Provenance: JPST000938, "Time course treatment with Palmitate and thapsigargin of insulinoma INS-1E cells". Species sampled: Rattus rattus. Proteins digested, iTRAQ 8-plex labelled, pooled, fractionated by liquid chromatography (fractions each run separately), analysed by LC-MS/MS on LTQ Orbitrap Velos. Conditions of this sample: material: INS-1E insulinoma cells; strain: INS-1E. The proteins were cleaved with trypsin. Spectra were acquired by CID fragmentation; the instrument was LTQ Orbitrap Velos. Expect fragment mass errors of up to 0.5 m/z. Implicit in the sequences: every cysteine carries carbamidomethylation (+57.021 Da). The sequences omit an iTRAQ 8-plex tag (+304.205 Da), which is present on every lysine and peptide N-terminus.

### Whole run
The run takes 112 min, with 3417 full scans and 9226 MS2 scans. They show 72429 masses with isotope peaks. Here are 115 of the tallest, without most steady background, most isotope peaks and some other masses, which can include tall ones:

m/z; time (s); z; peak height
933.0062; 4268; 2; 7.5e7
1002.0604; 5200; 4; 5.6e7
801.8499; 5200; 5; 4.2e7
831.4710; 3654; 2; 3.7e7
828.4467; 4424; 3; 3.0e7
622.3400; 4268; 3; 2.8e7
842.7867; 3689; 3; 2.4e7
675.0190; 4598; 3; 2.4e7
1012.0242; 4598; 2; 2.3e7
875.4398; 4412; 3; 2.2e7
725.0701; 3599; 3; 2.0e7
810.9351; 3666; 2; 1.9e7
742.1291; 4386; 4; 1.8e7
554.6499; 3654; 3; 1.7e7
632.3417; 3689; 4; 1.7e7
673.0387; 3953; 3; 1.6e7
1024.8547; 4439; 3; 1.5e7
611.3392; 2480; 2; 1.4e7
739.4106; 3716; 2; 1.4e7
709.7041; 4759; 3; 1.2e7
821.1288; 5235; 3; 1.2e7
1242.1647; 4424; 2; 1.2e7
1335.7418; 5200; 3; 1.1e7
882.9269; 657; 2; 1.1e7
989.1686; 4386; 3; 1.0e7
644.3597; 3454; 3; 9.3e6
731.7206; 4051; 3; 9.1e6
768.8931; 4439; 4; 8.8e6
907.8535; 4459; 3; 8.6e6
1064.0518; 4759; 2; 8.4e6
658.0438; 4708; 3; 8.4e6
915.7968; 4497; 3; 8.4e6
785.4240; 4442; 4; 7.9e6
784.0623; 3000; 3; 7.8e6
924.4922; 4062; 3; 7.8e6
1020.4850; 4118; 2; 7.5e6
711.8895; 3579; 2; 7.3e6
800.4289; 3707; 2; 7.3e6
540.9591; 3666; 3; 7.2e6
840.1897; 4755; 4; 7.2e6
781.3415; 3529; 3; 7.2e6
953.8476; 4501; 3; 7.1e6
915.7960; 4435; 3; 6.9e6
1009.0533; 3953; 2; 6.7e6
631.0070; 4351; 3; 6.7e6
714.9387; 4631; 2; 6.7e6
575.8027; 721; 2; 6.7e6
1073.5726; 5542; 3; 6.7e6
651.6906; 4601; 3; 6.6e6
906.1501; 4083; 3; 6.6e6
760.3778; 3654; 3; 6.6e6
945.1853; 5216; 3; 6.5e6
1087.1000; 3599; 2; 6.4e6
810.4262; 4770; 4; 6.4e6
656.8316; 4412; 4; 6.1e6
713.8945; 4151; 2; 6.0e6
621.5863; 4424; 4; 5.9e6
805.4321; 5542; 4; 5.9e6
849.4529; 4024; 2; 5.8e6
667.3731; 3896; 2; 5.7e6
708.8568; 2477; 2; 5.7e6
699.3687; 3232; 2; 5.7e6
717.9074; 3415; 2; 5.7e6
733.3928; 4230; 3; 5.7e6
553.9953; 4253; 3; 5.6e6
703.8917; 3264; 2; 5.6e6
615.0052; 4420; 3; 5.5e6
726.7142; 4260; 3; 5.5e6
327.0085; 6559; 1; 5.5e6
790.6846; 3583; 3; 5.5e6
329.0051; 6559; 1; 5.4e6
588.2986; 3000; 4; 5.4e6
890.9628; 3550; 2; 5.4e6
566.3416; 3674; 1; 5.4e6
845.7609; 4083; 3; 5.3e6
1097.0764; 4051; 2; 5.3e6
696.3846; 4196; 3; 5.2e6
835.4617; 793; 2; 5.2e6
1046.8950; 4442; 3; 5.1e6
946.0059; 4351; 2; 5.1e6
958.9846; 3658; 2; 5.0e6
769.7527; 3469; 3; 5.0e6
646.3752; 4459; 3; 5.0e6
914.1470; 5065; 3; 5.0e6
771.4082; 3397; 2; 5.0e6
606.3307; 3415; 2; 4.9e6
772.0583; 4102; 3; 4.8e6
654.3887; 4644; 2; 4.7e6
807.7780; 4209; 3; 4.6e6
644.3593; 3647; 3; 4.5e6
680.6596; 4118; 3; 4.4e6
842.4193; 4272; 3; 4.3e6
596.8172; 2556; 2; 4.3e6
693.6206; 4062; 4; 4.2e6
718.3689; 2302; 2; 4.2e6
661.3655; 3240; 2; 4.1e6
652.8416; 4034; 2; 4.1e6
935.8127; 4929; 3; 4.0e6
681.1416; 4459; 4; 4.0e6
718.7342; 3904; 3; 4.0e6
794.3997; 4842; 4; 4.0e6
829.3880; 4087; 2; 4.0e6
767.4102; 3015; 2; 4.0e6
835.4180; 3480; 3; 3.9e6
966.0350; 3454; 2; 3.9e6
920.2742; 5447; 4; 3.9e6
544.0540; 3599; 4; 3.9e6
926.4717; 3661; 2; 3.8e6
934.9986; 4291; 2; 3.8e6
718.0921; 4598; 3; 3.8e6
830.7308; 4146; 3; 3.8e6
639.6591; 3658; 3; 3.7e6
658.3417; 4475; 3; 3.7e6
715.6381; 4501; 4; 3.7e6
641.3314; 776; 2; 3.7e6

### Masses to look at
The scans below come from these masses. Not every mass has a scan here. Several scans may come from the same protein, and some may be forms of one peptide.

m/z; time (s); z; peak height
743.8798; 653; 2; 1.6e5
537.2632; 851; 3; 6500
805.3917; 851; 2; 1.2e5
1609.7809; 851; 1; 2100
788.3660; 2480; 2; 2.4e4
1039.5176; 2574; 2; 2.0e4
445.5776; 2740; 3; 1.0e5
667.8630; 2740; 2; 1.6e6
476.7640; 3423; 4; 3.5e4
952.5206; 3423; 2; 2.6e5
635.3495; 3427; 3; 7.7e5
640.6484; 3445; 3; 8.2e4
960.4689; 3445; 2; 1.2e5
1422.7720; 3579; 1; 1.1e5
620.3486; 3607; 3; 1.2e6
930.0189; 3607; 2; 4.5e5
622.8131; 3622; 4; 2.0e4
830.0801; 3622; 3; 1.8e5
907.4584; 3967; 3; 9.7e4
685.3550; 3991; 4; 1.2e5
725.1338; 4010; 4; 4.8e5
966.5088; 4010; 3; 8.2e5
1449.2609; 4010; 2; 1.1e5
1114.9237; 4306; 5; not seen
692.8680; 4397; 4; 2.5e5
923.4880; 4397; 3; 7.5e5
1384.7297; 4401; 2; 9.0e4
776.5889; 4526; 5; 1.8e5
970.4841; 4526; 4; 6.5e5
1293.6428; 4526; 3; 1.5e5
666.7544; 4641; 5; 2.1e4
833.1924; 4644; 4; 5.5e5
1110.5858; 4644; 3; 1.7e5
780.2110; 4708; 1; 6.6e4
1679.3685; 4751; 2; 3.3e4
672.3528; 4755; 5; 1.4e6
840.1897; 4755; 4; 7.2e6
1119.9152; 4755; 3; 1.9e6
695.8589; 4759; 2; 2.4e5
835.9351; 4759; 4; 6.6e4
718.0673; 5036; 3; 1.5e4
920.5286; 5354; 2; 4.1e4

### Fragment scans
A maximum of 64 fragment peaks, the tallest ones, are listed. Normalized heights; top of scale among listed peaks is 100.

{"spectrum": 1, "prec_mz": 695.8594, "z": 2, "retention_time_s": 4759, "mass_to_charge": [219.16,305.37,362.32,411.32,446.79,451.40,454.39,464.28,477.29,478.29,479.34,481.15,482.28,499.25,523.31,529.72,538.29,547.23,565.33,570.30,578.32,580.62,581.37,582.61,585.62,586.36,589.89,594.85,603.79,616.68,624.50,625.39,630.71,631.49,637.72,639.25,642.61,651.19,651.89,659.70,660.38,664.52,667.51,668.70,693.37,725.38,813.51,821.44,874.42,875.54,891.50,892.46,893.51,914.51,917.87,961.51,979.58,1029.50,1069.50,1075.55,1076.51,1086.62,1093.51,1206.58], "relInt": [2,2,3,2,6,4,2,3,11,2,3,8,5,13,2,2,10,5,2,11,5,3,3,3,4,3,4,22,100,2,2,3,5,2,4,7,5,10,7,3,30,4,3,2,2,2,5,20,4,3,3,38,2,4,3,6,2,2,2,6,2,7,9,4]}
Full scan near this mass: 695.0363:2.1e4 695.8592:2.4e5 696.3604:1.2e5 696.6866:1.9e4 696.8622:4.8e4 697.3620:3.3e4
Interpretation: not identified

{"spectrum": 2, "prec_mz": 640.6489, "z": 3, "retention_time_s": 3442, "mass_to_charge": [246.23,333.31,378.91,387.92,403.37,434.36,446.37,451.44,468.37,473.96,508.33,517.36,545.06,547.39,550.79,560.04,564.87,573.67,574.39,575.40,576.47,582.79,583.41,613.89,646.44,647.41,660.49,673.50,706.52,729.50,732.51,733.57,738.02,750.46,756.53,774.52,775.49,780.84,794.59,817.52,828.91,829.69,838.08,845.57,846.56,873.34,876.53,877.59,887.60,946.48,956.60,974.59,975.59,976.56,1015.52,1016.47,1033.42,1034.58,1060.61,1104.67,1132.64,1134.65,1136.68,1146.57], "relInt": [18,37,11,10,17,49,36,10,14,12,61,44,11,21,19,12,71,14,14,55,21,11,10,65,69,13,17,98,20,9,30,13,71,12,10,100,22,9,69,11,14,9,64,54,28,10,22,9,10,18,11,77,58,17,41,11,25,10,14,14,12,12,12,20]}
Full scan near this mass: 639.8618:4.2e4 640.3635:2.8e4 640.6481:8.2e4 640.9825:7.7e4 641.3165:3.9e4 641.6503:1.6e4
Interpretation: YDSM[+15.9949]ESIQAELSAR (0.99)
Labelled peaks:
m/z 774.52: y7
m/z 673.50: b9++
m/z 974.59: y9
m/z 738.02: b10++
m/z 564.87: b7-H2O++
m/z 646.44: y6
m/z 794.59: b11++
m/z 838.08: b12++
m/z 975.59: y9 M+1
m/z 575.40: y5
m/z 1015.52: b6-H2O
m/z 333.31: y3
m/z 446.37: y4
m/z 1033.42: b6
m/z 775.49: y7 M+1
m/z 576.47: y5 M+1
m/z 1146.57: b7
m/z 946.48: b5
m/z 246.23: y2
m/z 468.37: b1
m/z 647.41: y6 M+1
m/z 817.52: b4
m/z 956.60: y9-H2O
m/z 378.91: y7-H2O++
m/z 1016.47: b6-H2O M+1
m/z 583.41: b2
m/z 887.60: y8
m/z 387.92: y7++
m/z 1034.58: b6 M+1

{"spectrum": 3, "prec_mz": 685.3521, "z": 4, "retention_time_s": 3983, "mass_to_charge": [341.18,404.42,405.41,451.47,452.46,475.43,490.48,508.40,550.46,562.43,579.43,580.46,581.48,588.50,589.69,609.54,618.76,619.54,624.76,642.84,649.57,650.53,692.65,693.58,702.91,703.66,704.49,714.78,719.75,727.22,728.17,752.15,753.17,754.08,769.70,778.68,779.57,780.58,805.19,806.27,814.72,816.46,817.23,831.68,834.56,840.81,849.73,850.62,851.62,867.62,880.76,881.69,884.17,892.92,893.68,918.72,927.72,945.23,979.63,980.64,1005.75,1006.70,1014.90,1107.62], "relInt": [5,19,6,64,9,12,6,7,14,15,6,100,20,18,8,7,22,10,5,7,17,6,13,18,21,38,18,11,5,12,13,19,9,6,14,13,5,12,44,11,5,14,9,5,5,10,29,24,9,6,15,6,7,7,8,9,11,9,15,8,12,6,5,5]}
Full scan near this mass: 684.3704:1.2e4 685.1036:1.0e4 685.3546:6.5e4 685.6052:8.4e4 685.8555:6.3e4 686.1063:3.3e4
Interpretation: no reliable match

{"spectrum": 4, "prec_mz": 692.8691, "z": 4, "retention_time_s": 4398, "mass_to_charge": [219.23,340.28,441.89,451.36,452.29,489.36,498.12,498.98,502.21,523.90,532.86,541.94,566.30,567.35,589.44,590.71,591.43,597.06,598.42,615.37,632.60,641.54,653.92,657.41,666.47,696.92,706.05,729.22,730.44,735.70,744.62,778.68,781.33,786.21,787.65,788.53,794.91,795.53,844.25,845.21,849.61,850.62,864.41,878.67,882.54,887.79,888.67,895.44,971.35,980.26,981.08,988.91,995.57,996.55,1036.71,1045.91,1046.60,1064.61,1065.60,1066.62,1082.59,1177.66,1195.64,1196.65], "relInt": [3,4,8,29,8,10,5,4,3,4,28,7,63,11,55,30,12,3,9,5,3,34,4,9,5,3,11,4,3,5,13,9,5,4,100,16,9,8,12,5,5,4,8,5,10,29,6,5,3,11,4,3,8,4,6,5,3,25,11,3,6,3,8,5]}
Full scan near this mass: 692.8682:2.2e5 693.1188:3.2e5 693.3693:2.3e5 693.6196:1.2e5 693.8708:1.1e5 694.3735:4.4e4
Interpretation: M[+15.9949]TLDTLSIYETPSM[+15.9949]GLLDK (0.99)
Labelled peaks:
m/z 787.65: y11++
m/z 566.30: y2
m/z 641.54: y9++
m/z 887.79: y13++
m/z 451.36: y1
m/z 1064.61: b7-H2O
m/z 744.62: b10++
m/z 844.25: y12++
m/z 567.35: y2 M+1
m/z 980.26: b15-H2O++
m/z 706.05: y10++
m/z 1065.60: b7-H2O M+1
m/z 882.54: b5
m/z 778.68: y11-H2O++
m/z 794.91: b11++
m/z 598.42: b8++
m/z 995.57: b6
m/z 1195.64: b8
m/z 864.41: b5-H2O
m/z 1082.59: b7
m/z 1196.65: b8 M+1
m/z 849.61: y5
m/z 666.47: b3
m/z 781.33: b4
m/z 340.28: y3++
m/z 1177.66: b8-H2O

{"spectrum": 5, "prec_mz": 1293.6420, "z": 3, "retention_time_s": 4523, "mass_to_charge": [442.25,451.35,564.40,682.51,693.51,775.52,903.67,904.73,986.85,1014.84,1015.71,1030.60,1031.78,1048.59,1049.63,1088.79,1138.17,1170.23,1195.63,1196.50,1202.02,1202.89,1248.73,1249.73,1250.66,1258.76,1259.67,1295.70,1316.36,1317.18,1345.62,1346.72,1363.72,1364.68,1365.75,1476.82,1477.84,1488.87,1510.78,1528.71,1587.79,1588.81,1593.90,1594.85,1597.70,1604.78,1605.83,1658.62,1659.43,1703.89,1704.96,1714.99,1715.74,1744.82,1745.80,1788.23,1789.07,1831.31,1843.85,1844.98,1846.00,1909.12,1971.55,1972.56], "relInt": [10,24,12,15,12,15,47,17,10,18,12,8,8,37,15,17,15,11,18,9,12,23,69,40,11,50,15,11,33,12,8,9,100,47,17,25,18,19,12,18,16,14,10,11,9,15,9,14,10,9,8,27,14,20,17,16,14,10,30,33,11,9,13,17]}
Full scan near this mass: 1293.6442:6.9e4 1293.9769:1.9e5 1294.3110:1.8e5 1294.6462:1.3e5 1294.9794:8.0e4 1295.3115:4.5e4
Interpretation: HGFETGDFVSFSEVQGM[+15.9949]VQLN[+0.9840]GCQPIEIK (0.98)
Labelled peaks:
m/z 1363.72: y9
m/z 1248.73: y8
m/z 1258.76: b20++
m/z 1364.68: y9 M+1
m/z 903.67: y5
m/z 1048.59: b7
m/z 1316.36: b21++
m/z 1844.98: b14 M+1
m/z 1843.85: b14
m/z 1714.99: b28++
m/z 1476.82: y10
m/z 451.35: y1
m/z 1744.82: b13
m/z 1488.87: b24++
m/z 1195.63: b8
m/z 1477.84: y10 M+1
m/z 1088.79: b17++
m/z 1745.80: b13 M+1
m/z 904.73: y5 M+1
m/z 1587.79: a12 or y11-NH3
m/z 775.52: b4
m/z 1138.17: b18++
m/z 1049.63: b7 M+1
m/z 1604.78: y11
m/z 682.51: y9++ or b10-H2O++
m/z 1658.62: b27++
m/z 564.40: y2
m/z 693.51: y3
m/z 1202.02: b19++
m/z 1510.78: b11-H2O
m/z 986.85: b15++
m/z 442.25: b1
m/z 1593.90: b26++
m/z 1346.72: y9-NH3
m/z 1605.83: y11 M+1
m/z 1597.70: b12-H2O
m/z 1703.89: y12
m/z 1196.50: b8 M+1
m/z 1030.60: b7-H2O
m/z 1704.96: y12 M+1

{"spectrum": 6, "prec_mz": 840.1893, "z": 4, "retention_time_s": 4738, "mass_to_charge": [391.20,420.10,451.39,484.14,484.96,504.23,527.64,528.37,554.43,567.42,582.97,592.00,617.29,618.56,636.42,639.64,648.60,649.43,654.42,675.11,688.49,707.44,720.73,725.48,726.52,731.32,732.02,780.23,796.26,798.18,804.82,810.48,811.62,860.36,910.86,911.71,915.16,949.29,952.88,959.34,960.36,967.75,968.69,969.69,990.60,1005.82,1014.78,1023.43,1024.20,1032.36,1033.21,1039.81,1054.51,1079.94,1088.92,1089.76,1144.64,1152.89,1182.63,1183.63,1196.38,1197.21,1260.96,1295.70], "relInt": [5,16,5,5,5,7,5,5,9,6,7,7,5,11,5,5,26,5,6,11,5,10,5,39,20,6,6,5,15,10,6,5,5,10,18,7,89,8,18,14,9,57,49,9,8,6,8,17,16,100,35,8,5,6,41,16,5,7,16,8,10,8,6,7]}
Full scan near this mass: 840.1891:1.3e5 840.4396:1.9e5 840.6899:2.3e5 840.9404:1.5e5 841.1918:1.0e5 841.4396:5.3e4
Interpretation: DFSALESQLQDTQELLQEENRQK (0.99)
Labelled peaks:
m/z 1032.36: y14++
m/z 967.75: b6 or y13++
m/z 1088.92: y15++
m/z 725.48: b4
m/z 648.60: b9++
m/z 726.52: b4 M+1
m/z 910.86: y12++
m/z 420.10: b1 or b5++
m/z 1182.63: b8
m/z 796.26: y10++
m/z 618.56: y7++
m/z 675.11: y8++
m/z 1196.38: y17++
m/z 798.18: y17+++
m/z 707.44: b4-H2O
m/z 860.36: y11++
m/z 554.43: y6++
m/z 949.29: b14++
m/z 1183.63: b8 M+1
m/z 1295.70: b9
m/z 1152.89: y16++
m/z 1005.82: b15++
m/z 1260.96: y18++
m/z 567.42: b2
m/z 654.42: b3
m/z 636.42: b3-H2O
m/z 1054.51: b7
m/z 811.62: b12-H2O++
m/z 451.39: y1

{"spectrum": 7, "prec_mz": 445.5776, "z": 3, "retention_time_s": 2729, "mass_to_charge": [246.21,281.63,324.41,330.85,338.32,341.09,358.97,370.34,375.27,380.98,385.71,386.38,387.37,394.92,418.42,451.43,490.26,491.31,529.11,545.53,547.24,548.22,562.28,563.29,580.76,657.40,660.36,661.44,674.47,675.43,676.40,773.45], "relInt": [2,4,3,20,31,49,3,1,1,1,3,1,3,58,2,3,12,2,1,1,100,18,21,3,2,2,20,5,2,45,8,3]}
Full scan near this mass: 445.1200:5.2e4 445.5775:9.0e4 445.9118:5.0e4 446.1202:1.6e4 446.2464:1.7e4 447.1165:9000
Interpretation: EQILGDEAR (0.99)
Labelled peaks:
m/z 547.24: y5
m/z 394.92: b4++
m/z 675.43: b3
m/z 338.32: b3++
m/z 562.28: b2
m/z 330.85: y6++
m/z 660.36: y6
m/z 548.22: y5 M+1
m/z 490.26: y4
m/z 676.40: b3 M+1
m/z 661.44: y6 M+1
m/z 385.71: b4-H2O++
m/z 563.29: b2 M+1
m/z 387.37: y7++
m/z 451.43: y8++
m/z 773.45: y7
m/z 657.40: b3-H2O
m/z 491.31: y4 M+1

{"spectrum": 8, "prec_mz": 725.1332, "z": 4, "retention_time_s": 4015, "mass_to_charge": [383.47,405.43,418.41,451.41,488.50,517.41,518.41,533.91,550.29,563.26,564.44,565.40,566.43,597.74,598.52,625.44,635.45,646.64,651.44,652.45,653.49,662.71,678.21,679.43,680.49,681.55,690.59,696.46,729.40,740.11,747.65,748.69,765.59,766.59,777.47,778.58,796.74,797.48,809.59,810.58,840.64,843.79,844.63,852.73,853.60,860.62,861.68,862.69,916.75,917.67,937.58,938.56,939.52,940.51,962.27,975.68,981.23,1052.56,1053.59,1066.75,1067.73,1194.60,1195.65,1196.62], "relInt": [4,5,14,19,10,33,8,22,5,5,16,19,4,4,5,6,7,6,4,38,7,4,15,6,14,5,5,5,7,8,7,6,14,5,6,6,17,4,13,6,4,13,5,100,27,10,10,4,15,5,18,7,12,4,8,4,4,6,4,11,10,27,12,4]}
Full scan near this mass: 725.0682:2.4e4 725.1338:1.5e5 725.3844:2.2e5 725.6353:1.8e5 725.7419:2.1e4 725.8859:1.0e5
Interpretation: LVYEQEQPLNCDEPILSNK (0.99)
Labelled peaks:
m/z 852.73: y12++
m/z 652.45: y3
m/z 517.41: b2
m/z 1194.60: b7
m/z 533.91: b6++
m/z 565.40: y2
m/z 451.41: y1
m/z 937.58: b5
m/z 916.75: y13++
m/z 418.41: b1
m/z 680.49: b3
m/z 765.59: y4
m/z 809.59: b4
m/z 1195.65: b7 M+1
m/z 1066.75: b6
m/z 488.50: y6++
m/z 861.68: y5-NH3
m/z 860.62: y5-H2O
m/z 962.27: b13++
m/z 518.41: b2 M+1
m/z 653.49: y3 M+1
m/z 938.56: b5 M+1
m/z 635.45: y3-NH3
m/z 810.58: b4 M+1
m/z 690.59: y9++
m/z 766.59: y4 M+1
m/z 681.55: b3 M+1
m/z 981.23: y14++
m/z 566.43: y2 M+1
m/z 862.69: y5-NH3 M+1
m/z 975.68: y6

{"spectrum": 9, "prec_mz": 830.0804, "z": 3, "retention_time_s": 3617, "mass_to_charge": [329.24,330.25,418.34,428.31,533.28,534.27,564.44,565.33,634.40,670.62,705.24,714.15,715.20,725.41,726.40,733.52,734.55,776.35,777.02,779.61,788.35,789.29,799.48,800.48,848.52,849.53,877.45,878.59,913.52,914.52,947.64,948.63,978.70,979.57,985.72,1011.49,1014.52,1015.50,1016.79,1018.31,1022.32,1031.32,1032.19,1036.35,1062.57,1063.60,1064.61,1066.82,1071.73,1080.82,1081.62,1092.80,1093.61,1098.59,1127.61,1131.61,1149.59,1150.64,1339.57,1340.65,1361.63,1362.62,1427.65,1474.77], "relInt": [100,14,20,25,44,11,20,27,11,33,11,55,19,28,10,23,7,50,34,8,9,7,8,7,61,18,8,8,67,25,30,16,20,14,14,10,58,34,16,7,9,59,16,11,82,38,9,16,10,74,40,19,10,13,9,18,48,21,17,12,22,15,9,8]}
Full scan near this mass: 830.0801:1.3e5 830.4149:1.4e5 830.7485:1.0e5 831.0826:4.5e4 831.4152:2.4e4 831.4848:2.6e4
Interpretation: LDTVDVDSPDLTSTCHVPGR (0.99)
Labelled peaks:
m/z 329.24: y3
m/z 1062.57: b7
m/z 1080.82: b17++
m/z 913.52: y8
m/z 848.52: b5
m/z 1031.32: b16++
m/z 1014.52: y9
m/z 714.15: y13++
m/z 1149.59: b8
m/z 533.28: b2
m/z 1063.60: b7 M+1
m/z 1015.50: y9 M+1
m/z 670.62: y12++
m/z 947.64: b6
m/z 725.41: y6
m/z 565.33: y5
m/z 428.31: y4
m/z 914.52: y8 M+1
m/z 733.52: b4
m/z 1361.63: b10
m/z 1150.64: b8 M+1
m/z 418.34: b1
m/z 564.44: y10++
m/z 978.70: y18++
m/z 1131.61: b8-H2O
m/z 849.53: b5 M+1
m/z 1339.57: y12
m/z 948.63: b6 M+1
m/z 1362.62: b10 M+1
m/z 1340.65: y12 M+1
m/z 634.40: b3
m/z 1036.35: y19++
m/z 534.27: b2 M+1
m/z 726.40: y6 M+1
m/z 1071.73: b17-H2O++
m/z 1127.61: y10
m/z 788.35: b12++
m/z 779.61: b12-H2O++
m/z 1474.77: b11
m/z 878.59: y16++
m/z 734.55: b4 M+1

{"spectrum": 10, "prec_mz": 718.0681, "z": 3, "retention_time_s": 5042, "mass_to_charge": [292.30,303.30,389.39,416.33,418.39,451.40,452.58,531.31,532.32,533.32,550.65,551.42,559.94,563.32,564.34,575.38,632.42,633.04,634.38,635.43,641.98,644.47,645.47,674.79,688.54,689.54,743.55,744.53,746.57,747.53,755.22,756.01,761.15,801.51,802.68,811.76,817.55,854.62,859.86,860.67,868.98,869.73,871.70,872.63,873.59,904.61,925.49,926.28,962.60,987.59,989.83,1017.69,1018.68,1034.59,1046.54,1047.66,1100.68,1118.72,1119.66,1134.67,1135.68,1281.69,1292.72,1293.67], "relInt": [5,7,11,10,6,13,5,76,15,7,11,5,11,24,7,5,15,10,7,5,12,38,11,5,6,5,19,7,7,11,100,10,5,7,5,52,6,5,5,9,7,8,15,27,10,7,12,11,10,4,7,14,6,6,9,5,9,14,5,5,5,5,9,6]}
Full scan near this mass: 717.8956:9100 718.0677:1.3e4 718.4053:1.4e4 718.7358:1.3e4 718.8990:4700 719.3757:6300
Interpretation: LDGLNSLTYQVLDIQR (0.99)
Labelled peaks:
m/z 755.22: b11++
m/z 531.31: y4
m/z 811.76: b12++
m/z 644.47: y5
m/z 743.55: y6
m/z 632.42: b9-H2O++
m/z 871.70: y7
m/z 532.32: y4 M+1
m/z 1017.69: b7
m/z 1118.72: b8
m/z 925.49: b14++
m/z 645.47: y5 M+1
m/z 416.33: y3
m/z 1100.68: b8-H2O
m/z 904.61: b6
m/z 801.51: y14-H2O++
m/z 744.53: y6 M+1
m/z 868.98: b13++
m/z 303.30: y2
m/z 1034.59: y8
m/z 817.55: b5
m/z 418.39: b1
m/z 1018.68: b7 M+1
m/z 1281.69: b9
m/z 1135.68: y9
m/z 1119.66: b8 M+1
m/z 854.62: y7-NH3

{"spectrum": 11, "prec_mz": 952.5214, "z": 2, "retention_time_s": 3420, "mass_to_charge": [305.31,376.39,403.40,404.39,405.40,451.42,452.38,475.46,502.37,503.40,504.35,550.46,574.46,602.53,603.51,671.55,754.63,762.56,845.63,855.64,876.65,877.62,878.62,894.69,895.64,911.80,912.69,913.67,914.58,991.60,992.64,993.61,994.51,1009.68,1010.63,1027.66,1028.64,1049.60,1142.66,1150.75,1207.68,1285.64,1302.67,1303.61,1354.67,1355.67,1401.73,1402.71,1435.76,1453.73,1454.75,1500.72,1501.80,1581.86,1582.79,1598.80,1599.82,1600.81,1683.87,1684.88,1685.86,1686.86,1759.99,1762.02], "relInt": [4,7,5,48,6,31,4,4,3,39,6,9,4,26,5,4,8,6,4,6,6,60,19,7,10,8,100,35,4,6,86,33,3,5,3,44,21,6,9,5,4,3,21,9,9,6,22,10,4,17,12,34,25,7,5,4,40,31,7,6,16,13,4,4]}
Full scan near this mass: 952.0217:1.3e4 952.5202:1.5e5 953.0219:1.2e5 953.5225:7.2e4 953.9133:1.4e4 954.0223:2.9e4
Interpretation: VVVCDN[+0.9840]GTGFVK (0.99)
Labelled peaks:
m/z 912.69: y6
m/z 992.64: b6
m/z 877.62: b5
m/z 404.39: b1
m/z 1027.66: y7
m/z 503.40: b2
m/z 913.67: y6 M+1
m/z 1500.72: y11
m/z 993.61: b6 M+1
m/z 451.42: y1
m/z 602.53: b3
m/z 1501.80: y11 M+1
m/z 1401.73: y10
m/z 1302.67: y9
m/z 1028.64: y7 M+1
m/z 878.62: b5 M+1
m/z 1453.73: b11
m/z 1454.75: b11 M+1
m/z 895.64: y6-NH3
m/z 1402.71: y10 M+1
m/z 550.46: y2
m/z 1354.67: b10
m/z 1303.61: y9 M+1
m/z 1142.66: y8
m/z 754.63: y4
m/z 376.39: a1
m/z 894.69: y6-H2O
m/z 855.64: y5
m/z 762.56: b4
m/z 1355.67: b10 M+1
m/z 405.40: b1 M+1
m/z 504.35: b2 M+1
m/z 1049.60: b7
m/z 1009.68: y7-H2O
m/z 603.51: b3 M+1
m/z 1150.75: b8
m/z 475.46: a2
m/z 452.38: y1 M+1
m/z 574.46: a3
m/z 1207.68: b9
m/z 1435.76: b11-H2O
m/z 1285.64: y9-NH3

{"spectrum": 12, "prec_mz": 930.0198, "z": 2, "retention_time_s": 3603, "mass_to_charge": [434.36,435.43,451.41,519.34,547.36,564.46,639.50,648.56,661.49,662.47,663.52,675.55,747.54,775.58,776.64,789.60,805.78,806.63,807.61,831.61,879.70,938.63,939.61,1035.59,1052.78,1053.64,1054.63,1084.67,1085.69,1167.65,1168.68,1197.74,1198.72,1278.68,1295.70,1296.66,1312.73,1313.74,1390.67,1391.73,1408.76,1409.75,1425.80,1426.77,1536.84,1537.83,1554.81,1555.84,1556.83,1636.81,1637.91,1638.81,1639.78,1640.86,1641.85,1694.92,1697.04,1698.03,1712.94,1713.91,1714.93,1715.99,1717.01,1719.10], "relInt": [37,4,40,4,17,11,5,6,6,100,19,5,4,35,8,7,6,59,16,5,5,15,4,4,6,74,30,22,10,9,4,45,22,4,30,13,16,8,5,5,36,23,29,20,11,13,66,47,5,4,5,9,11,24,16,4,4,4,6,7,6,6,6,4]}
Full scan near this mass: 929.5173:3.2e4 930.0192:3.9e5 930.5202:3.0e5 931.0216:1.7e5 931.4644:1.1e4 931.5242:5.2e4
Interpretation: ELDLYDNQIK (0.99)
Labelled peaks:
m/z 662.47: b3
m/z 1053.64: b6
m/z 806.63: y4
m/z 1197.74: y7
m/z 451.41: y1
m/z 434.36: b1
m/z 1408.76: b9
m/z 775.58: b4
m/z 1054.63: b6 M+1
m/z 1295.70: b8
m/z 1425.80: y9
m/z 1409.75: b9 M+1
m/z 1084.67: y6
m/z 1198.72: y7 M+1
m/z 1426.77: y9 M+1
m/z 663.52: b3 M+1
m/z 547.36: b2
m/z 1312.73: y8
m/z 807.61: y4 M+1
m/z 938.63: b5
m/z 1296.66: b8 M+1
m/z 564.46: y2
m/z 1085.69: y6 M+1
m/z 1167.65: b7
m/z 1313.74: y8 M+1
m/z 776.64: b4 M+1
m/z 789.60: y4-NH3
m/z 1390.67: b9-H2O
m/z 675.55: y3-NH3
m/z 939.61: b5 M+1
m/z 1035.59: b6-H2O
m/z 519.34: a2
m/z 435.43: b1 M+1
m/z 747.54: a4
m/z 1168.68: b7 M+1
m/z 1278.68: b8-NH3

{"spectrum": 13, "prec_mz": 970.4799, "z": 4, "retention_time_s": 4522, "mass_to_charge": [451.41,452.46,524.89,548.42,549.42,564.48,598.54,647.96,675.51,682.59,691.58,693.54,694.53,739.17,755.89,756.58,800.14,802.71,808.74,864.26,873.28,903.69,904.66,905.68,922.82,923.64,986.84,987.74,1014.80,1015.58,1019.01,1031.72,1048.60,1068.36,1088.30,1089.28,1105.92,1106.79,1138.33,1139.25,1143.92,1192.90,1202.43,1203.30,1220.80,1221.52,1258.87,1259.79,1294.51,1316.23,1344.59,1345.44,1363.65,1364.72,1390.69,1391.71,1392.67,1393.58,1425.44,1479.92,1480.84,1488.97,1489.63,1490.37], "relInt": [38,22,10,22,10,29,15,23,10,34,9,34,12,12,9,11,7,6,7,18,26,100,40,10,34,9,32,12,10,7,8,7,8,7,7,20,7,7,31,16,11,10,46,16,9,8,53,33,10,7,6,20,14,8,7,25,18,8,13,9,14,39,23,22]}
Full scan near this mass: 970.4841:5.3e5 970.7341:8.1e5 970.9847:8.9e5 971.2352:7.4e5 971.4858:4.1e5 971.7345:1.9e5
The same neutral mass as scan 5, in a different charge state and at about the same time. Shared peaks include scan 5's b19++, b20++, b21++, b24++, y1, y2, y3 and y5.
Interpretation: HGFETGDFVSFSEVQGM[+15.9949]VQLN[+0.9840]GCQPIEIK (0.55)
Labelled peaks:
m/z 903.69: y5
m/z 1258.87: b20++
m/z 1202.43: b19++
m/z 904.66: y5 M+1
m/z 1488.97: b24++
m/z 451.41: y1
m/z 922.82: b14++
m/z 682.59: y9++
m/z 693.54: y3
m/z 986.84: b15++
m/z 1138.33: b18++
m/z 564.48: y2
m/z 873.28: b13++
m/z 647.96: b9++
m/z 598.54: b8++
m/z 1363.65: y9 or b10-H2O
m/z 694.53: y3 M+1
m/z 739.17: y10++
m/z 675.51: y3-H2O
m/z 524.89: b7++
m/z 1479.92: b24-H2O++
m/z 691.58: b10++
m/z 1019.01: y15++
m/z 1048.60: b7
m/z 1316.23: b21++
m/z 808.74: b12++
m/z 1068.36: y16++
m/z 1031.72: y6
m/z 1344.59: b22++

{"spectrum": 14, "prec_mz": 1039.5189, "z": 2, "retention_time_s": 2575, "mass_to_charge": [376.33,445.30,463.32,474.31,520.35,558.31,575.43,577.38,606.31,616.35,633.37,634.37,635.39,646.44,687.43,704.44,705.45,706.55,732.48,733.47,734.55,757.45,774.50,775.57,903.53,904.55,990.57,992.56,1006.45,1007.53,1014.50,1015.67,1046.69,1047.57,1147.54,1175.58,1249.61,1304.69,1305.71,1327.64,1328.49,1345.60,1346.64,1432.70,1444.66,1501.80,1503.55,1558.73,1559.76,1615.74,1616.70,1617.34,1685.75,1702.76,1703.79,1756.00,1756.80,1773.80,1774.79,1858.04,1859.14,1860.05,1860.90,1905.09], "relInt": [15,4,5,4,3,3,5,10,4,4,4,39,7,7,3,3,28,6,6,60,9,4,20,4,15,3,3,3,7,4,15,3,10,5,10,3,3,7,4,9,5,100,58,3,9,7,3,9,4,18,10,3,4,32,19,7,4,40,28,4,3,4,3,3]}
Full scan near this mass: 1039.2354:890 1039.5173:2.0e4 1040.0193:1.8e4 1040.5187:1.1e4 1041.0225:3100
Interpretation: ASGGGVPTDEEQATGLER (0.99)
Labelled peaks:
m/z 1345.60: y12
m/z 733.47: b6
m/z 1346.64: y12 M+1
m/z 634.37: b5
m/z 1702.76: y17
m/z 705.45: a6
m/z 774.50: y7
m/z 1703.79: y17 M+1
m/z 1615.74: y16
m/z 903.53: y8
m/z 1014.50: y9-H2O
m/z 376.33: b1
m/z 1046.69: b9
m/z 1147.54: y10
m/z 1616.70: y16 M+1
m/z 577.38: b4
m/z 734.55: b6 M+1
m/z 1327.64: y12-H2O
m/z 1444.66: y13
m/z 1558.73: y15
m/z 1304.69: b11
m/z 646.44: y6
m/z 1501.80: y14
m/z 635.39: b5 M+1
m/z 1328.49: y12-H2O M+1
m/z 575.43: y5
m/z 463.32: b2
m/z 1047.57: b9 M+1
m/z 606.31: a5
m/z 445.30: b2-H2O
m/z 775.57: y7 M+1
m/z 1685.75: y17-NH3
m/z 1305.71: b11 M+1
m/z 1559.76: y15 M+1
m/z 474.31: y4
m/z 616.35: b5-H2O
m/z 757.45: y7-NH3
m/z 1015.67: y9-H2O M+1
m/z 520.35: b3
m/z 1175.58: b10
m/z 1432.70: b12
m/z 904.55: y8 M+1
m/z 558.31: y5-NH3

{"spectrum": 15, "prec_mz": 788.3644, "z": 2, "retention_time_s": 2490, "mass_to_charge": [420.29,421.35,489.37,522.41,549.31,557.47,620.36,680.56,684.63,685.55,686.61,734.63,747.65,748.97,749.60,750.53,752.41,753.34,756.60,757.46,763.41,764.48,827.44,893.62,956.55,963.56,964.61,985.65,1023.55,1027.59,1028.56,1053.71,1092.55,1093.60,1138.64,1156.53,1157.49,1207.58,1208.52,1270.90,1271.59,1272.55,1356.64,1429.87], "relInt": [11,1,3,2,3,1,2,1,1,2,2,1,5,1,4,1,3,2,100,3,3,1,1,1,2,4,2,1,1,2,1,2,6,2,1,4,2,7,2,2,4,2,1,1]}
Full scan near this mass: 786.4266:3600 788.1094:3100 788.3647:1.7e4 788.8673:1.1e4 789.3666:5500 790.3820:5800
Interpretation: DEAEM[+15.9949]SSW[+31.9898]LR (0.40)
Labelled peaks:
m/z 420.29: b1
m/z 749.60: b4
m/z 1156.53: y9
m/z 1271.59: b8-NH3
m/z 489.37: y3-NH3
m/z 549.31: b2
m/z 1272.55: b8-NH3 M+1
m/z 1027.59: y8
m/z 1157.49: y9 M+1
m/z 1028.56: y8 M+1
m/z 750.53: b4 M+1
m/z 421.35: b1 M+1

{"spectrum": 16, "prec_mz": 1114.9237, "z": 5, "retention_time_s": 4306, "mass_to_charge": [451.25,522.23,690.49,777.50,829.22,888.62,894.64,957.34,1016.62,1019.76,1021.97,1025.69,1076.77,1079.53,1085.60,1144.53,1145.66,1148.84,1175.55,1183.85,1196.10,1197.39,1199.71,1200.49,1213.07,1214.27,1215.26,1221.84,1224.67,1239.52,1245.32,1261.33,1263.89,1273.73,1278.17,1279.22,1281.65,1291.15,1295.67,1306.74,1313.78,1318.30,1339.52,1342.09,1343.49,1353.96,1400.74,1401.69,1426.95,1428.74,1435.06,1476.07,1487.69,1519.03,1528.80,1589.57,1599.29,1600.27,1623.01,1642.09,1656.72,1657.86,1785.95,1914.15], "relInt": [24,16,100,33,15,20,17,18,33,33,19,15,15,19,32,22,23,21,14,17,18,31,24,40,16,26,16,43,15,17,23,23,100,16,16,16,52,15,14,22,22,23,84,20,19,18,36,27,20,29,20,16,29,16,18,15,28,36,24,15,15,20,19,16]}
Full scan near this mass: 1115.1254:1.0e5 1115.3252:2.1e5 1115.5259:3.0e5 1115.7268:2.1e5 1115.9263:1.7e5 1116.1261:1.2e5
Interpretation: none found

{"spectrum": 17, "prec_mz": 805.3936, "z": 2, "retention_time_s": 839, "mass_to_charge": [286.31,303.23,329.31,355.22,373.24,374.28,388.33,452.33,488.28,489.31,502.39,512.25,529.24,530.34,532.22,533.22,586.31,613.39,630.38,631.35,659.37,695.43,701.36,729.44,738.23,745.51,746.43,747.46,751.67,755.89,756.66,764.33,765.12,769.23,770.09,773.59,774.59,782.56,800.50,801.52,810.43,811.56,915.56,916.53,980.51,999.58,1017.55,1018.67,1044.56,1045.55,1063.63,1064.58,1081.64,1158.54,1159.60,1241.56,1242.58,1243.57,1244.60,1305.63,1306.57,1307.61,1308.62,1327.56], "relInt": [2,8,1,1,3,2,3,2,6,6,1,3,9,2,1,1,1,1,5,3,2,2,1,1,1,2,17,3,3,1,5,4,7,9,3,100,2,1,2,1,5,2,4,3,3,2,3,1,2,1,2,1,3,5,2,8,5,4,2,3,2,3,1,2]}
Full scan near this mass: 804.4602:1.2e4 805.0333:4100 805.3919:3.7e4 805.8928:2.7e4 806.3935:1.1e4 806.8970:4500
Interpretation: M[+15.9949]NEDGLTPEQR (0.99)
Labelled peaks:
m/z 529.24: y4
m/z 303.23: y2
m/z 630.38: y5
m/z 1158.54: y10
m/z 810.43: b4
m/z 915.56: y8
m/z 512.25: y4-NH3
m/z 1081.64: b7
m/z 631.35: y5 M+1
m/z 980.51: b6
m/z 1307.61: b9
m/z 1063.63: b7-H2O
m/z 530.34: y4 M+1
m/z 1159.60: y10 M+1
m/z 452.33: b1
m/z 811.56: b4 M+1
m/z 1308.62: b9 M+1

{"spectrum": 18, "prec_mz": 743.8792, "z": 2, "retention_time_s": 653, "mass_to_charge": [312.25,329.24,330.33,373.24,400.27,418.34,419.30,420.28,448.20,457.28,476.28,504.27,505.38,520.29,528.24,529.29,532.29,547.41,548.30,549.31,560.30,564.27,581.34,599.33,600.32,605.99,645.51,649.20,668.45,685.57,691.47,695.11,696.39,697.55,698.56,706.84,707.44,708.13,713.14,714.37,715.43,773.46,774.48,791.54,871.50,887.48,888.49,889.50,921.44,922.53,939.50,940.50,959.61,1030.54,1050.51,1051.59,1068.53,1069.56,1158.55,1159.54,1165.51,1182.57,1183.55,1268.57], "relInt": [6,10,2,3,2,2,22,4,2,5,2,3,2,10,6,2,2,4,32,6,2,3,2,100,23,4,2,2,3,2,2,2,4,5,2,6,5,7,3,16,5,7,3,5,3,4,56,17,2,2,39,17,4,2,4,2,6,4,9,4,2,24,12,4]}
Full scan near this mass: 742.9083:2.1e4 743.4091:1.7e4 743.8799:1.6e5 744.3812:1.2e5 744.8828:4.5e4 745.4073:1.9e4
Interpretation: NEPQN[+0.9840]AAGAPGR (0.99)
Labelled peaks:
m/z 599.33: y7
m/z 888.49: b5
m/z 939.50: y10
m/z 548.30: b2
m/z 600.32: y7 M+1
m/z 419.30: b1
m/z 889.50: b5 M+1
m/z 940.50: y10 M+1
m/z 714.37: y8
m/z 520.29: a2
m/z 329.24: y3
m/z 1158.55: b9
m/z 773.46: b4
m/z 549.31: b2 M+1
m/z 1068.53: y11
m/z 528.24: y6
m/z 312.25: y3-NH3
m/z 715.43: y8 M+1
m/z 457.28: y5
m/z 420.28: b1 M+1
m/z 1159.54: b9 M+1
m/z 696.39: y8-H2O
m/z 959.61: b6
m/z 1050.51: y11-H2O
m/z 774.48: b4 M+1
m/z 871.50: b5-NH3
m/z 921.44: y10-H2O
m/z 1030.54: b7
m/z 400.27: y4
m/z 581.34: y7-H2O
m/z 529.29: y6 M+1

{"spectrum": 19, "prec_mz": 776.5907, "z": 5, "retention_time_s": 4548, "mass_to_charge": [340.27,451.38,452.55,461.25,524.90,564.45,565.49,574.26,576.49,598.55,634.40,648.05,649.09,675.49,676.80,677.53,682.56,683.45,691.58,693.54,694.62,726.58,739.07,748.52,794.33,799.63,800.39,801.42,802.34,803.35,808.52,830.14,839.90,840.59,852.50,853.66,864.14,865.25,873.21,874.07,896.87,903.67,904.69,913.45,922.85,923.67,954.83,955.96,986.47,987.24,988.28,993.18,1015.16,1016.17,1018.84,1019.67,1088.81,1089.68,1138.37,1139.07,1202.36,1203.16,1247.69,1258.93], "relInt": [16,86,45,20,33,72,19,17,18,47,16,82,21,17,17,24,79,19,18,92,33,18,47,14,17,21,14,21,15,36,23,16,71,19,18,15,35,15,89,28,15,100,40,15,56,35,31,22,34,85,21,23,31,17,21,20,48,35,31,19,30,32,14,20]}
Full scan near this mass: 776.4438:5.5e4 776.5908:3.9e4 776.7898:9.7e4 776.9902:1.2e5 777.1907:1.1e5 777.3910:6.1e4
The same neutral mass as scan 5, at another charge and at about the same time. The peaks in common include that scan's b17++, b18++, b19++, b20++, y1, y2, y3 and y5.
Interpretation: HGFETGDFVSFSEVQGM[+15.9949]VQLN[+0.9840]GCQPIEIK (0.65); HGFETGDFVSFSEVQGM[+15.9949]VQLNGCQPIEIK with an M+1 precursor (0.15)
Labelled peaks (best match):
m/z 903.67: y5
m/z 693.54: y3
m/z 873.21: b13++
m/z 451.38: y1
m/z 648.05: b9++
m/z 564.45: y2
m/z 922.85: b14++
m/z 1088.81: b17++
m/z 739.07: y10++
m/z 598.55: b8++
m/z 904.69: y5 M+1
m/z 986.47: b15++
m/z 694.62: y3 M+1
m/z 524.90: b7++
m/z 1138.37: b18++
m/z 954.83: y14++
m/z 1015.16: b16++
m/z 1202.36: b19++
m/z 808.52: b12++
m/z 1018.84: y15++
m/z 1258.93: b20++
m/z 565.49: y2 M+1
m/z 691.58: b10++
m/z 852.50: y12++
m/z 675.49: y3-H2O

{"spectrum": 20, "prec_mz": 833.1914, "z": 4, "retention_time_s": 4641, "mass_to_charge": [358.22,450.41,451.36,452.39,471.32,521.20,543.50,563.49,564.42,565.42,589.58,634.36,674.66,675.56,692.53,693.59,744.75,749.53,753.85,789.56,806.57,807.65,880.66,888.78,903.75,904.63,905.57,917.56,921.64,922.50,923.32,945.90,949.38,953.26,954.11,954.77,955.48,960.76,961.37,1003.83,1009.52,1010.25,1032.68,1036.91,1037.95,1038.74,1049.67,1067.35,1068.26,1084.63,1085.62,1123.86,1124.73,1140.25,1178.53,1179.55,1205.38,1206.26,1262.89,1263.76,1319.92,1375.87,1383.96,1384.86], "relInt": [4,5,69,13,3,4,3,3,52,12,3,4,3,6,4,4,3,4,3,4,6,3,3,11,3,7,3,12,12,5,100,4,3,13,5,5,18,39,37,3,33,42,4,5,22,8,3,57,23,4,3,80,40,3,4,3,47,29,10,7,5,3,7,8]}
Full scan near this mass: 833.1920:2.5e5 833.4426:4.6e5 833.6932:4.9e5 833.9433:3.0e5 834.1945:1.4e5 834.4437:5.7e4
Compared with scan 12, the neutral mass is about 1470.71 Da heavier. Shared peaks include that scan's y1, y2, y4 and y6.
Interpretation: CIENLDELQSLRELDLYDNQIK (0.99)
Labelled peaks:
m/z 1123.86: b16++
m/z 451.36: y1
m/z 1067.35: b15++
m/z 564.42: y2
m/z 1205.38: b17++
m/z 1009.52: b14++
m/z 953.26: b13++
m/z 452.39: y1 M+1
m/z 917.56: b5-NH3
m/z 921.64: y5
m/z 565.42: y2 M+1
m/z 888.78: b12++
m/z 1262.89: b18++
m/z 1383.96: b20++
m/z 806.57: y4
m/z 675.56: y3-NH3
m/z 922.50: y5 M+1
m/z 1319.92: b19++
m/z 692.53: y3
m/z 789.56: y4-NH3
m/z 1084.63: y6
m/z 1178.53: b7
m/z 1179.55: b7 M+1
m/z 807.65: y4 M+1
m/z 1049.67: b6

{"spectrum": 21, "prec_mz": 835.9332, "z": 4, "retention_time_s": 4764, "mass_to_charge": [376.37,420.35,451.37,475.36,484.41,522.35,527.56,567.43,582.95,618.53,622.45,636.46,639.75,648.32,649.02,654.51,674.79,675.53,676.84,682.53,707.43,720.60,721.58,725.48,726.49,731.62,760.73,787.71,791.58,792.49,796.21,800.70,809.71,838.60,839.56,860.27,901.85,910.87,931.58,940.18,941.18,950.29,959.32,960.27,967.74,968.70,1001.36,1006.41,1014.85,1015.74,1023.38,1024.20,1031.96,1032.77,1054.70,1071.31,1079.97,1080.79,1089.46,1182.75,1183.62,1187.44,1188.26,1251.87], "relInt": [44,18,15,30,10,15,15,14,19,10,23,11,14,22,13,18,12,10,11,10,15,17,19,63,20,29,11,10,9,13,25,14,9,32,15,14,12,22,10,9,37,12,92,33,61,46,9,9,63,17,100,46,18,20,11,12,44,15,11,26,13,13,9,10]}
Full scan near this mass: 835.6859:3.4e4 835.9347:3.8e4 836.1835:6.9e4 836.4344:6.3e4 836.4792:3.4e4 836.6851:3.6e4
Interpretation: not identified

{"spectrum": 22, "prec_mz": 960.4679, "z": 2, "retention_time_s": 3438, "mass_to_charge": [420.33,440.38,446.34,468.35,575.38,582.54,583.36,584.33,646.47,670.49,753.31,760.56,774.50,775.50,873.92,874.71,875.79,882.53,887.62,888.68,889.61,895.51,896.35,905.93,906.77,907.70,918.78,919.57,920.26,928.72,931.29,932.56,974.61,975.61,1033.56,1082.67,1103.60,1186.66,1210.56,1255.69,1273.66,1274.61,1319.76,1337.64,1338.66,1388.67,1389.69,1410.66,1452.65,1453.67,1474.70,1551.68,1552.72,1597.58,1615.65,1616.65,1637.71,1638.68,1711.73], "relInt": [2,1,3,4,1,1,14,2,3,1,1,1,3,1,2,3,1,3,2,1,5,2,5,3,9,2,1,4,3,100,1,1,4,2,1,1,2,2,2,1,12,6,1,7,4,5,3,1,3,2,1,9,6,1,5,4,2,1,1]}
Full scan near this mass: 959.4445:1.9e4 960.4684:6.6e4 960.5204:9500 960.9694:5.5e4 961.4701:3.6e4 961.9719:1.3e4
Same neutral mass as scan 2, at another charge and at about the same time. Recurring here: that scan's b1, b2, y4, y5, y6, y7, y8 and y9.
Interpretation: YDSM[+15.9949]ESIQAELSAR (0.99)
Labelled peaks:
m/z 583.36: b2
m/z 1337.64: y12
m/z 1274.61: b8
m/z 1338.66: y12 M+1
m/z 974.61: y9
m/z 468.35: b1
m/z 646.47: y6
m/z 1452.65: y13
m/z 774.50: y7
m/z 446.34: y4
m/z 584.33: b2 M+1
m/z 887.62: y8
m/z 1103.60: y10
m/z 1453.67: y13 M+1
m/z 975.61: y9 M+1
m/z 1474.70: b10
m/z 775.50: y7 M+1
m/z 575.38: y5
m/z 888.68: y8 M+1

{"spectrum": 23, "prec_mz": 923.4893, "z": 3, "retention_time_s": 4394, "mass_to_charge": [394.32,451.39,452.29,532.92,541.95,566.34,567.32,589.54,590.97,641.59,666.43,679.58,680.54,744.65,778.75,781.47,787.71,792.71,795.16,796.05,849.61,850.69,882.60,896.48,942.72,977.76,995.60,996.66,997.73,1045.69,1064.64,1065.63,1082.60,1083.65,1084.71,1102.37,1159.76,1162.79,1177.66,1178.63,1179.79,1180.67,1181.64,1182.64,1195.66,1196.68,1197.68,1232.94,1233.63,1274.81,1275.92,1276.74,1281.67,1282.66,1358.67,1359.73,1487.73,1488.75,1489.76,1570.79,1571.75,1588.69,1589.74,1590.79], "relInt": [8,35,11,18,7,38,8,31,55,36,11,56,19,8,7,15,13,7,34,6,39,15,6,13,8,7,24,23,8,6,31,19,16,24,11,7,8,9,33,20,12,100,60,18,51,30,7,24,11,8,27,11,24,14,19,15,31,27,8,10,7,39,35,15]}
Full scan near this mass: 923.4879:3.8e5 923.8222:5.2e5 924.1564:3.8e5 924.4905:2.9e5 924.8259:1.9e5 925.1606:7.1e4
Same neutral mass as scan 4, in a different charge state and at about the same time. Recurring here: that scan's b8, b10++, b11++, y1, y2, y5, y9++ and y11++.
Interpretation: M[+15.9949]TLDTLSIYETPSM[+15.9949]GLLDK (0.99)
Labelled peaks:
m/z 1180.67: y8
m/z 1181.64: y8 M+1
m/z 679.58: y3
m/z 590.97: y8++
m/z 1195.66: b8
m/z 849.61: y5
m/z 1588.69: b11
m/z 566.34: y2
m/z 641.59: y9++
m/z 451.39: y1
m/z 1589.74: b11 M+1
m/z 795.16: b11++
m/z 1177.66: b8-H2O
m/z 1487.73: b10
m/z 1064.64: b7-H2O
m/z 1196.68: b8 M+1
m/z 1488.75: b10 M+1
m/z 1281.67: y9
m/z 995.60: b6
m/z 1083.65: y7
m/z 1178.63: b8-H2O M+1
m/z 1358.67: b9
m/z 680.54: y3 M+1
m/z 1082.60: b7
m/z 850.69: y5 M+1
m/z 1359.73: b9 M+1
m/z 781.47: b4
m/z 1282.66: y9 M+1
m/z 787.71: y11++
m/z 666.43: b3
m/z 1084.71: y7 M+1
m/z 1570.79: b11-H2O
m/z 567.32: y2 M+1
m/z 744.65: b10++
m/z 792.71: y4
m/z 1102.37: b17++
m/z 541.95: b7++
m/z 1571.75: b11-H2O M+1
m/z 1045.69: b16++
m/z 882.60: b5

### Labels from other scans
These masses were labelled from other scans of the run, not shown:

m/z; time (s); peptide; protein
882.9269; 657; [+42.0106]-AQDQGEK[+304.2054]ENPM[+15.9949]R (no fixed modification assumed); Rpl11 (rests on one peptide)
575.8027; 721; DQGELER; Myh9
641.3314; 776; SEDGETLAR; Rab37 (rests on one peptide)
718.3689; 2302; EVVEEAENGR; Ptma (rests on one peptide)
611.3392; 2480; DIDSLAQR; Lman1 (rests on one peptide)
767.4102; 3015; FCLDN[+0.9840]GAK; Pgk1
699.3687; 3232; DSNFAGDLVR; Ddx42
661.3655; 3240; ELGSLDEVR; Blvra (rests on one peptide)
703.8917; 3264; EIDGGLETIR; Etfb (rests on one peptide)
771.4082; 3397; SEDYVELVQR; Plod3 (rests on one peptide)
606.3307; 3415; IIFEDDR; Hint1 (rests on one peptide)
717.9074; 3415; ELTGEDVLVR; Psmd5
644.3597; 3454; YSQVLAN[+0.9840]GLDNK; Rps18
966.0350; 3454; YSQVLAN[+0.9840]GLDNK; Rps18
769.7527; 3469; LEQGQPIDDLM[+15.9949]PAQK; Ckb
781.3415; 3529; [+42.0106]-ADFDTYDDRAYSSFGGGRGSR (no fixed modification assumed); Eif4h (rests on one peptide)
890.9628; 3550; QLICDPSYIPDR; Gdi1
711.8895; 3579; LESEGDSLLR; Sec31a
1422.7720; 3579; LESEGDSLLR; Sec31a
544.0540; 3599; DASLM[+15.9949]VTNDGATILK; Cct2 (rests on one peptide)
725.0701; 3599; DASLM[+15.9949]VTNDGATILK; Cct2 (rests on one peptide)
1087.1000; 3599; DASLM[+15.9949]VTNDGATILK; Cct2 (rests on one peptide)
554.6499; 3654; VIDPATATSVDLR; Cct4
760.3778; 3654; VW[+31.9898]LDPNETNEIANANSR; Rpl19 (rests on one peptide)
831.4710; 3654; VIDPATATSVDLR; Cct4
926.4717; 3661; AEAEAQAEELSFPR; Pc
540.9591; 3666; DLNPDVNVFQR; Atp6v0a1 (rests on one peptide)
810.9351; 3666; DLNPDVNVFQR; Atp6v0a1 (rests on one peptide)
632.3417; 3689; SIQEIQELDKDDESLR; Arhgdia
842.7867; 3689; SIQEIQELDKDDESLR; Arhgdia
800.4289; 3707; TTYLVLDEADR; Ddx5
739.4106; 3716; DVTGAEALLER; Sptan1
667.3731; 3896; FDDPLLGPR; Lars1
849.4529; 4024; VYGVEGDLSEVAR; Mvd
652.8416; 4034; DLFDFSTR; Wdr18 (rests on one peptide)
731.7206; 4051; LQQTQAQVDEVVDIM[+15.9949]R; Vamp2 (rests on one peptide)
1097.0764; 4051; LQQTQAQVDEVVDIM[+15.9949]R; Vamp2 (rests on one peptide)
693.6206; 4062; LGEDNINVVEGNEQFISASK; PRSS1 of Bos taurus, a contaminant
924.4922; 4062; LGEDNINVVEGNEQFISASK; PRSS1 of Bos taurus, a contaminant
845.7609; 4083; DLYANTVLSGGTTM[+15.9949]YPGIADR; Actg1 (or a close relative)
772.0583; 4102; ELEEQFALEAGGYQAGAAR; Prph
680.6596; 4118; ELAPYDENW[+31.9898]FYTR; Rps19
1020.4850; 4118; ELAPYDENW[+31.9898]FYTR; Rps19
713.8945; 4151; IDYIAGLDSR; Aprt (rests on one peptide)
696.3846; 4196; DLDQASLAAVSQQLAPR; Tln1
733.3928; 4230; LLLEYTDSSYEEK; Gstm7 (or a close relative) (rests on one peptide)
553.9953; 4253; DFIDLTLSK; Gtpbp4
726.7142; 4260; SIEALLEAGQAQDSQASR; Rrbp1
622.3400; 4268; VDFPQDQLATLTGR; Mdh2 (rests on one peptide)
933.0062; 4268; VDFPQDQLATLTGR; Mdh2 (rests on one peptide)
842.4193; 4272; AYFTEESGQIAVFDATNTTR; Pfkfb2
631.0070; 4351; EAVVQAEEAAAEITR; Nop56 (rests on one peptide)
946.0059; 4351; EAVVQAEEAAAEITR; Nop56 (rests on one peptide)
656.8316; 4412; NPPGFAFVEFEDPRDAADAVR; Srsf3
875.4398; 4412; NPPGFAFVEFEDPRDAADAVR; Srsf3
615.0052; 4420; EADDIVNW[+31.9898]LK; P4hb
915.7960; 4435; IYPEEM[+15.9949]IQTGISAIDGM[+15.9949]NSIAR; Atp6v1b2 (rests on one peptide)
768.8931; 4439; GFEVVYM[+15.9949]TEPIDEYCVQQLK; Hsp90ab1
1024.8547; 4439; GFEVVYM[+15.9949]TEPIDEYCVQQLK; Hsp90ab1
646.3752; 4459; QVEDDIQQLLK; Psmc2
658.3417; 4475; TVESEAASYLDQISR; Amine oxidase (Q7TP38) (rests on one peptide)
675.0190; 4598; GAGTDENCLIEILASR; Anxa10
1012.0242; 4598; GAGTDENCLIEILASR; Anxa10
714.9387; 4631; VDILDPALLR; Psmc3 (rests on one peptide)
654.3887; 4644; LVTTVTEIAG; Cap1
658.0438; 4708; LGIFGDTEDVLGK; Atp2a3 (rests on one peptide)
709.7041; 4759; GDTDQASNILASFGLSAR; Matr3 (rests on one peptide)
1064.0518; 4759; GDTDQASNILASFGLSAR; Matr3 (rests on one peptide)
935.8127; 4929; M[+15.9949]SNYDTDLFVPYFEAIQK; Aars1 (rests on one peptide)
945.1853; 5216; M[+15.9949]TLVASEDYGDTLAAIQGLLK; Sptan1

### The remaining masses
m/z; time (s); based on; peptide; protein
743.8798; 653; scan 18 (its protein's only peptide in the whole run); NEPQN[+0.9840]AAGAPGR; Rab5c (rests on one peptide)
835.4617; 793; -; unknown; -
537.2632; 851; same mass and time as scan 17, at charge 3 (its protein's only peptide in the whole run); M[+15.9949]NEDGLTPEQR; Vsnl1 (rests on one peptide)
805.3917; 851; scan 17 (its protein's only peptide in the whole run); M[+15.9949]NEDGLTPEQR; Vsnl1 (rests on one peptide)
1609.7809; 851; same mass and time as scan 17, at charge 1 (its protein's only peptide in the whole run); M[+15.9949]NEDGLTPEQR; Vsnl1 (rests on one peptide)
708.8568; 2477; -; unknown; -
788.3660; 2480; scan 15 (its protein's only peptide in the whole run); DEAEM[+15.9949]SSW[+31.9898]LR (only a guess); Sptbn2, if the peptide is right (rests on one peptide)
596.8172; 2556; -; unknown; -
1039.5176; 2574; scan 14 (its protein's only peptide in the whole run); ASGGGVPTDEEQATGLER; Cox5b (rests on one peptide)
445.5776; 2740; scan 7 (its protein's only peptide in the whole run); EQILGDEAR; Mogs (rests on one peptide)
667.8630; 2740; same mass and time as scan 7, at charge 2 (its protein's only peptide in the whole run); EQILGDEAR; Mogs (rests on one peptide)
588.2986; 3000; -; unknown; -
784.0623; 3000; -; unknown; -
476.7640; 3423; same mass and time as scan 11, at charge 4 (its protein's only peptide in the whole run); VVVCDN[+0.9840]GTGFVK; Actr2 (rests on one peptide)
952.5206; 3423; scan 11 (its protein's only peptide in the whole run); VVVCDN[+0.9840]GTGFVK; Actr2 (rests on one peptide)
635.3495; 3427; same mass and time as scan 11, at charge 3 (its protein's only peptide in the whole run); VVVCDN[+0.9840]GTGFVK; Actr2 (rests on one peptide)
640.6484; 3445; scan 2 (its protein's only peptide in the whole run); YDSM[+15.9949]ESIQAELSAR; Mettl13 (rests on one peptide)
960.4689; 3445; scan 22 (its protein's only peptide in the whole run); YDSM[+15.9949]ESIQAELSAR; Mettl13 (rests on one peptide)
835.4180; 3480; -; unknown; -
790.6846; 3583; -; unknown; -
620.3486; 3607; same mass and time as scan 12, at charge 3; ELDLYDNQIK; Ppp1r7
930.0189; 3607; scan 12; ELDLYDNQIK; Ppp1r7
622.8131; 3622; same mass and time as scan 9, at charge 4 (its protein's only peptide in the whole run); LDTVDVDSPDLTSTCHVPGR; Trim21 (rests on one peptide)
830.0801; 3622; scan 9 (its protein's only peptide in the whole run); LDTVDVDSPDLTSTCHVPGR; Trim21 (rests on one peptide)
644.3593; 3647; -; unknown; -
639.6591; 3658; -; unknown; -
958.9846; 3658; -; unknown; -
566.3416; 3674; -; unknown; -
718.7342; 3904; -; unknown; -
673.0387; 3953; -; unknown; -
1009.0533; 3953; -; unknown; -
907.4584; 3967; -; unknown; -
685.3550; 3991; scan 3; unknown; -
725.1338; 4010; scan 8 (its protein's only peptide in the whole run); LVYEQEQPLNCDEPILSNK; Pebp1 (rests on one peptide)
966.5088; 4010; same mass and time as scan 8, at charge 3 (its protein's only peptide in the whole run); LVYEQEQPLNCDEPILSNK; Pebp1 (rests on one peptide)
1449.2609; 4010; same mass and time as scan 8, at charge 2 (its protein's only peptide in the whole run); LVYEQEQPLNCDEPILSNK; Pebp1 (rests on one peptide)
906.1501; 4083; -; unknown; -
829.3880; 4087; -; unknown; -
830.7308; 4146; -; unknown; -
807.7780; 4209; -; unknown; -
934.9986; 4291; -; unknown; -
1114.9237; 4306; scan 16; unknown; -
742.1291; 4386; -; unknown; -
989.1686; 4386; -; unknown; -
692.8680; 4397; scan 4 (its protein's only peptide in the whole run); M[+15.9949]TLDTLSIYETPSM[+15.9949]GLLDK; Eif3b (rests on one peptide)
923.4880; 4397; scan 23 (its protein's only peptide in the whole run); M[+15.9949]TLDTLSIYETPSM[+15.9949]GLLDK; Eif3b (rests on one peptide)
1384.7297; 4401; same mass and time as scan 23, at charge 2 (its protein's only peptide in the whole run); M[+15.9949]TLDTLSIYETPSM[+15.9949]GLLDK; Eif3b (rests on one peptide)
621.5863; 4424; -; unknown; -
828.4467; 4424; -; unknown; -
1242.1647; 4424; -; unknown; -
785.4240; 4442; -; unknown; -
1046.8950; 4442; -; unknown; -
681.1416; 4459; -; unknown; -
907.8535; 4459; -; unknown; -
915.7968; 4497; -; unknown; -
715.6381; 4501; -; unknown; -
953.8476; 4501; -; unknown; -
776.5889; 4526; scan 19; HGFETGDFVSFSEVQGM[+15.9949]VQLN[+0.9840]GCQPIEIK (uncertain); Uba1, if the peptide is right
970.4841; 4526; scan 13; HGFETGDFVSFSEVQGM[+15.9949]VQLN[+0.9840]GCQPIEIK (uncertain); Uba1, if the peptide is right
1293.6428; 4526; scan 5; HGFETGDFVSFSEVQGM[+15.9949]VQLN[+0.9840]GCQPIEIK; Uba1
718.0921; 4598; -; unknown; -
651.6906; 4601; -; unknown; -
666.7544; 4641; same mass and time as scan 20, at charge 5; CIENLDELQSLRELDLYDNQIK; Ppp1r7
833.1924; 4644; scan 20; CIENLDELQSLRELDLYDNQIK; Ppp1r7
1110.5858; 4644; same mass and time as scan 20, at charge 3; CIENLDELQSLRELDLYDNQIK; Ppp1r7
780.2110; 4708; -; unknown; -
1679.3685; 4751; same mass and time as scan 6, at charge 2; DFSALESQLQDTQELLQEENRQK; Myh9
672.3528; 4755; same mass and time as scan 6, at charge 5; DFSALESQLQDTQELLQEENRQK; Myh9
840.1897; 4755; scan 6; DFSALESQLQDTQELLQEENRQK; Myh9
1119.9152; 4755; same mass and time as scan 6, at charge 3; DFSALESQLQDTQELLQEENRQK; Myh9
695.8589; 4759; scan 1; unknown; -
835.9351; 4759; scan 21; unknown; -
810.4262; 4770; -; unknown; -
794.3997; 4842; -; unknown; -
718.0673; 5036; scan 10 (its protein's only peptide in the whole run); LDGLNSLTYQVLDIQR; B4galt1 (rests on one peptide)
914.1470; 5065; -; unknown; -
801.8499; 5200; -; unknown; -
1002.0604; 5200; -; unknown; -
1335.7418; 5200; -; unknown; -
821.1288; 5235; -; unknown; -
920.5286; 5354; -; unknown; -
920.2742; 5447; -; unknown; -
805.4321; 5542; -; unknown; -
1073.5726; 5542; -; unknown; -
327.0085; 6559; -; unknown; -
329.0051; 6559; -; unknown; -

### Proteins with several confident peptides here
- Scans 12 and 20: 2 peptides of Protein phosphatase 1 regulatory subunit 7 (Ppp1r7, Q5HZV9, Rattus norvegicus). These scans cover residues 112-133 of its 360 residues.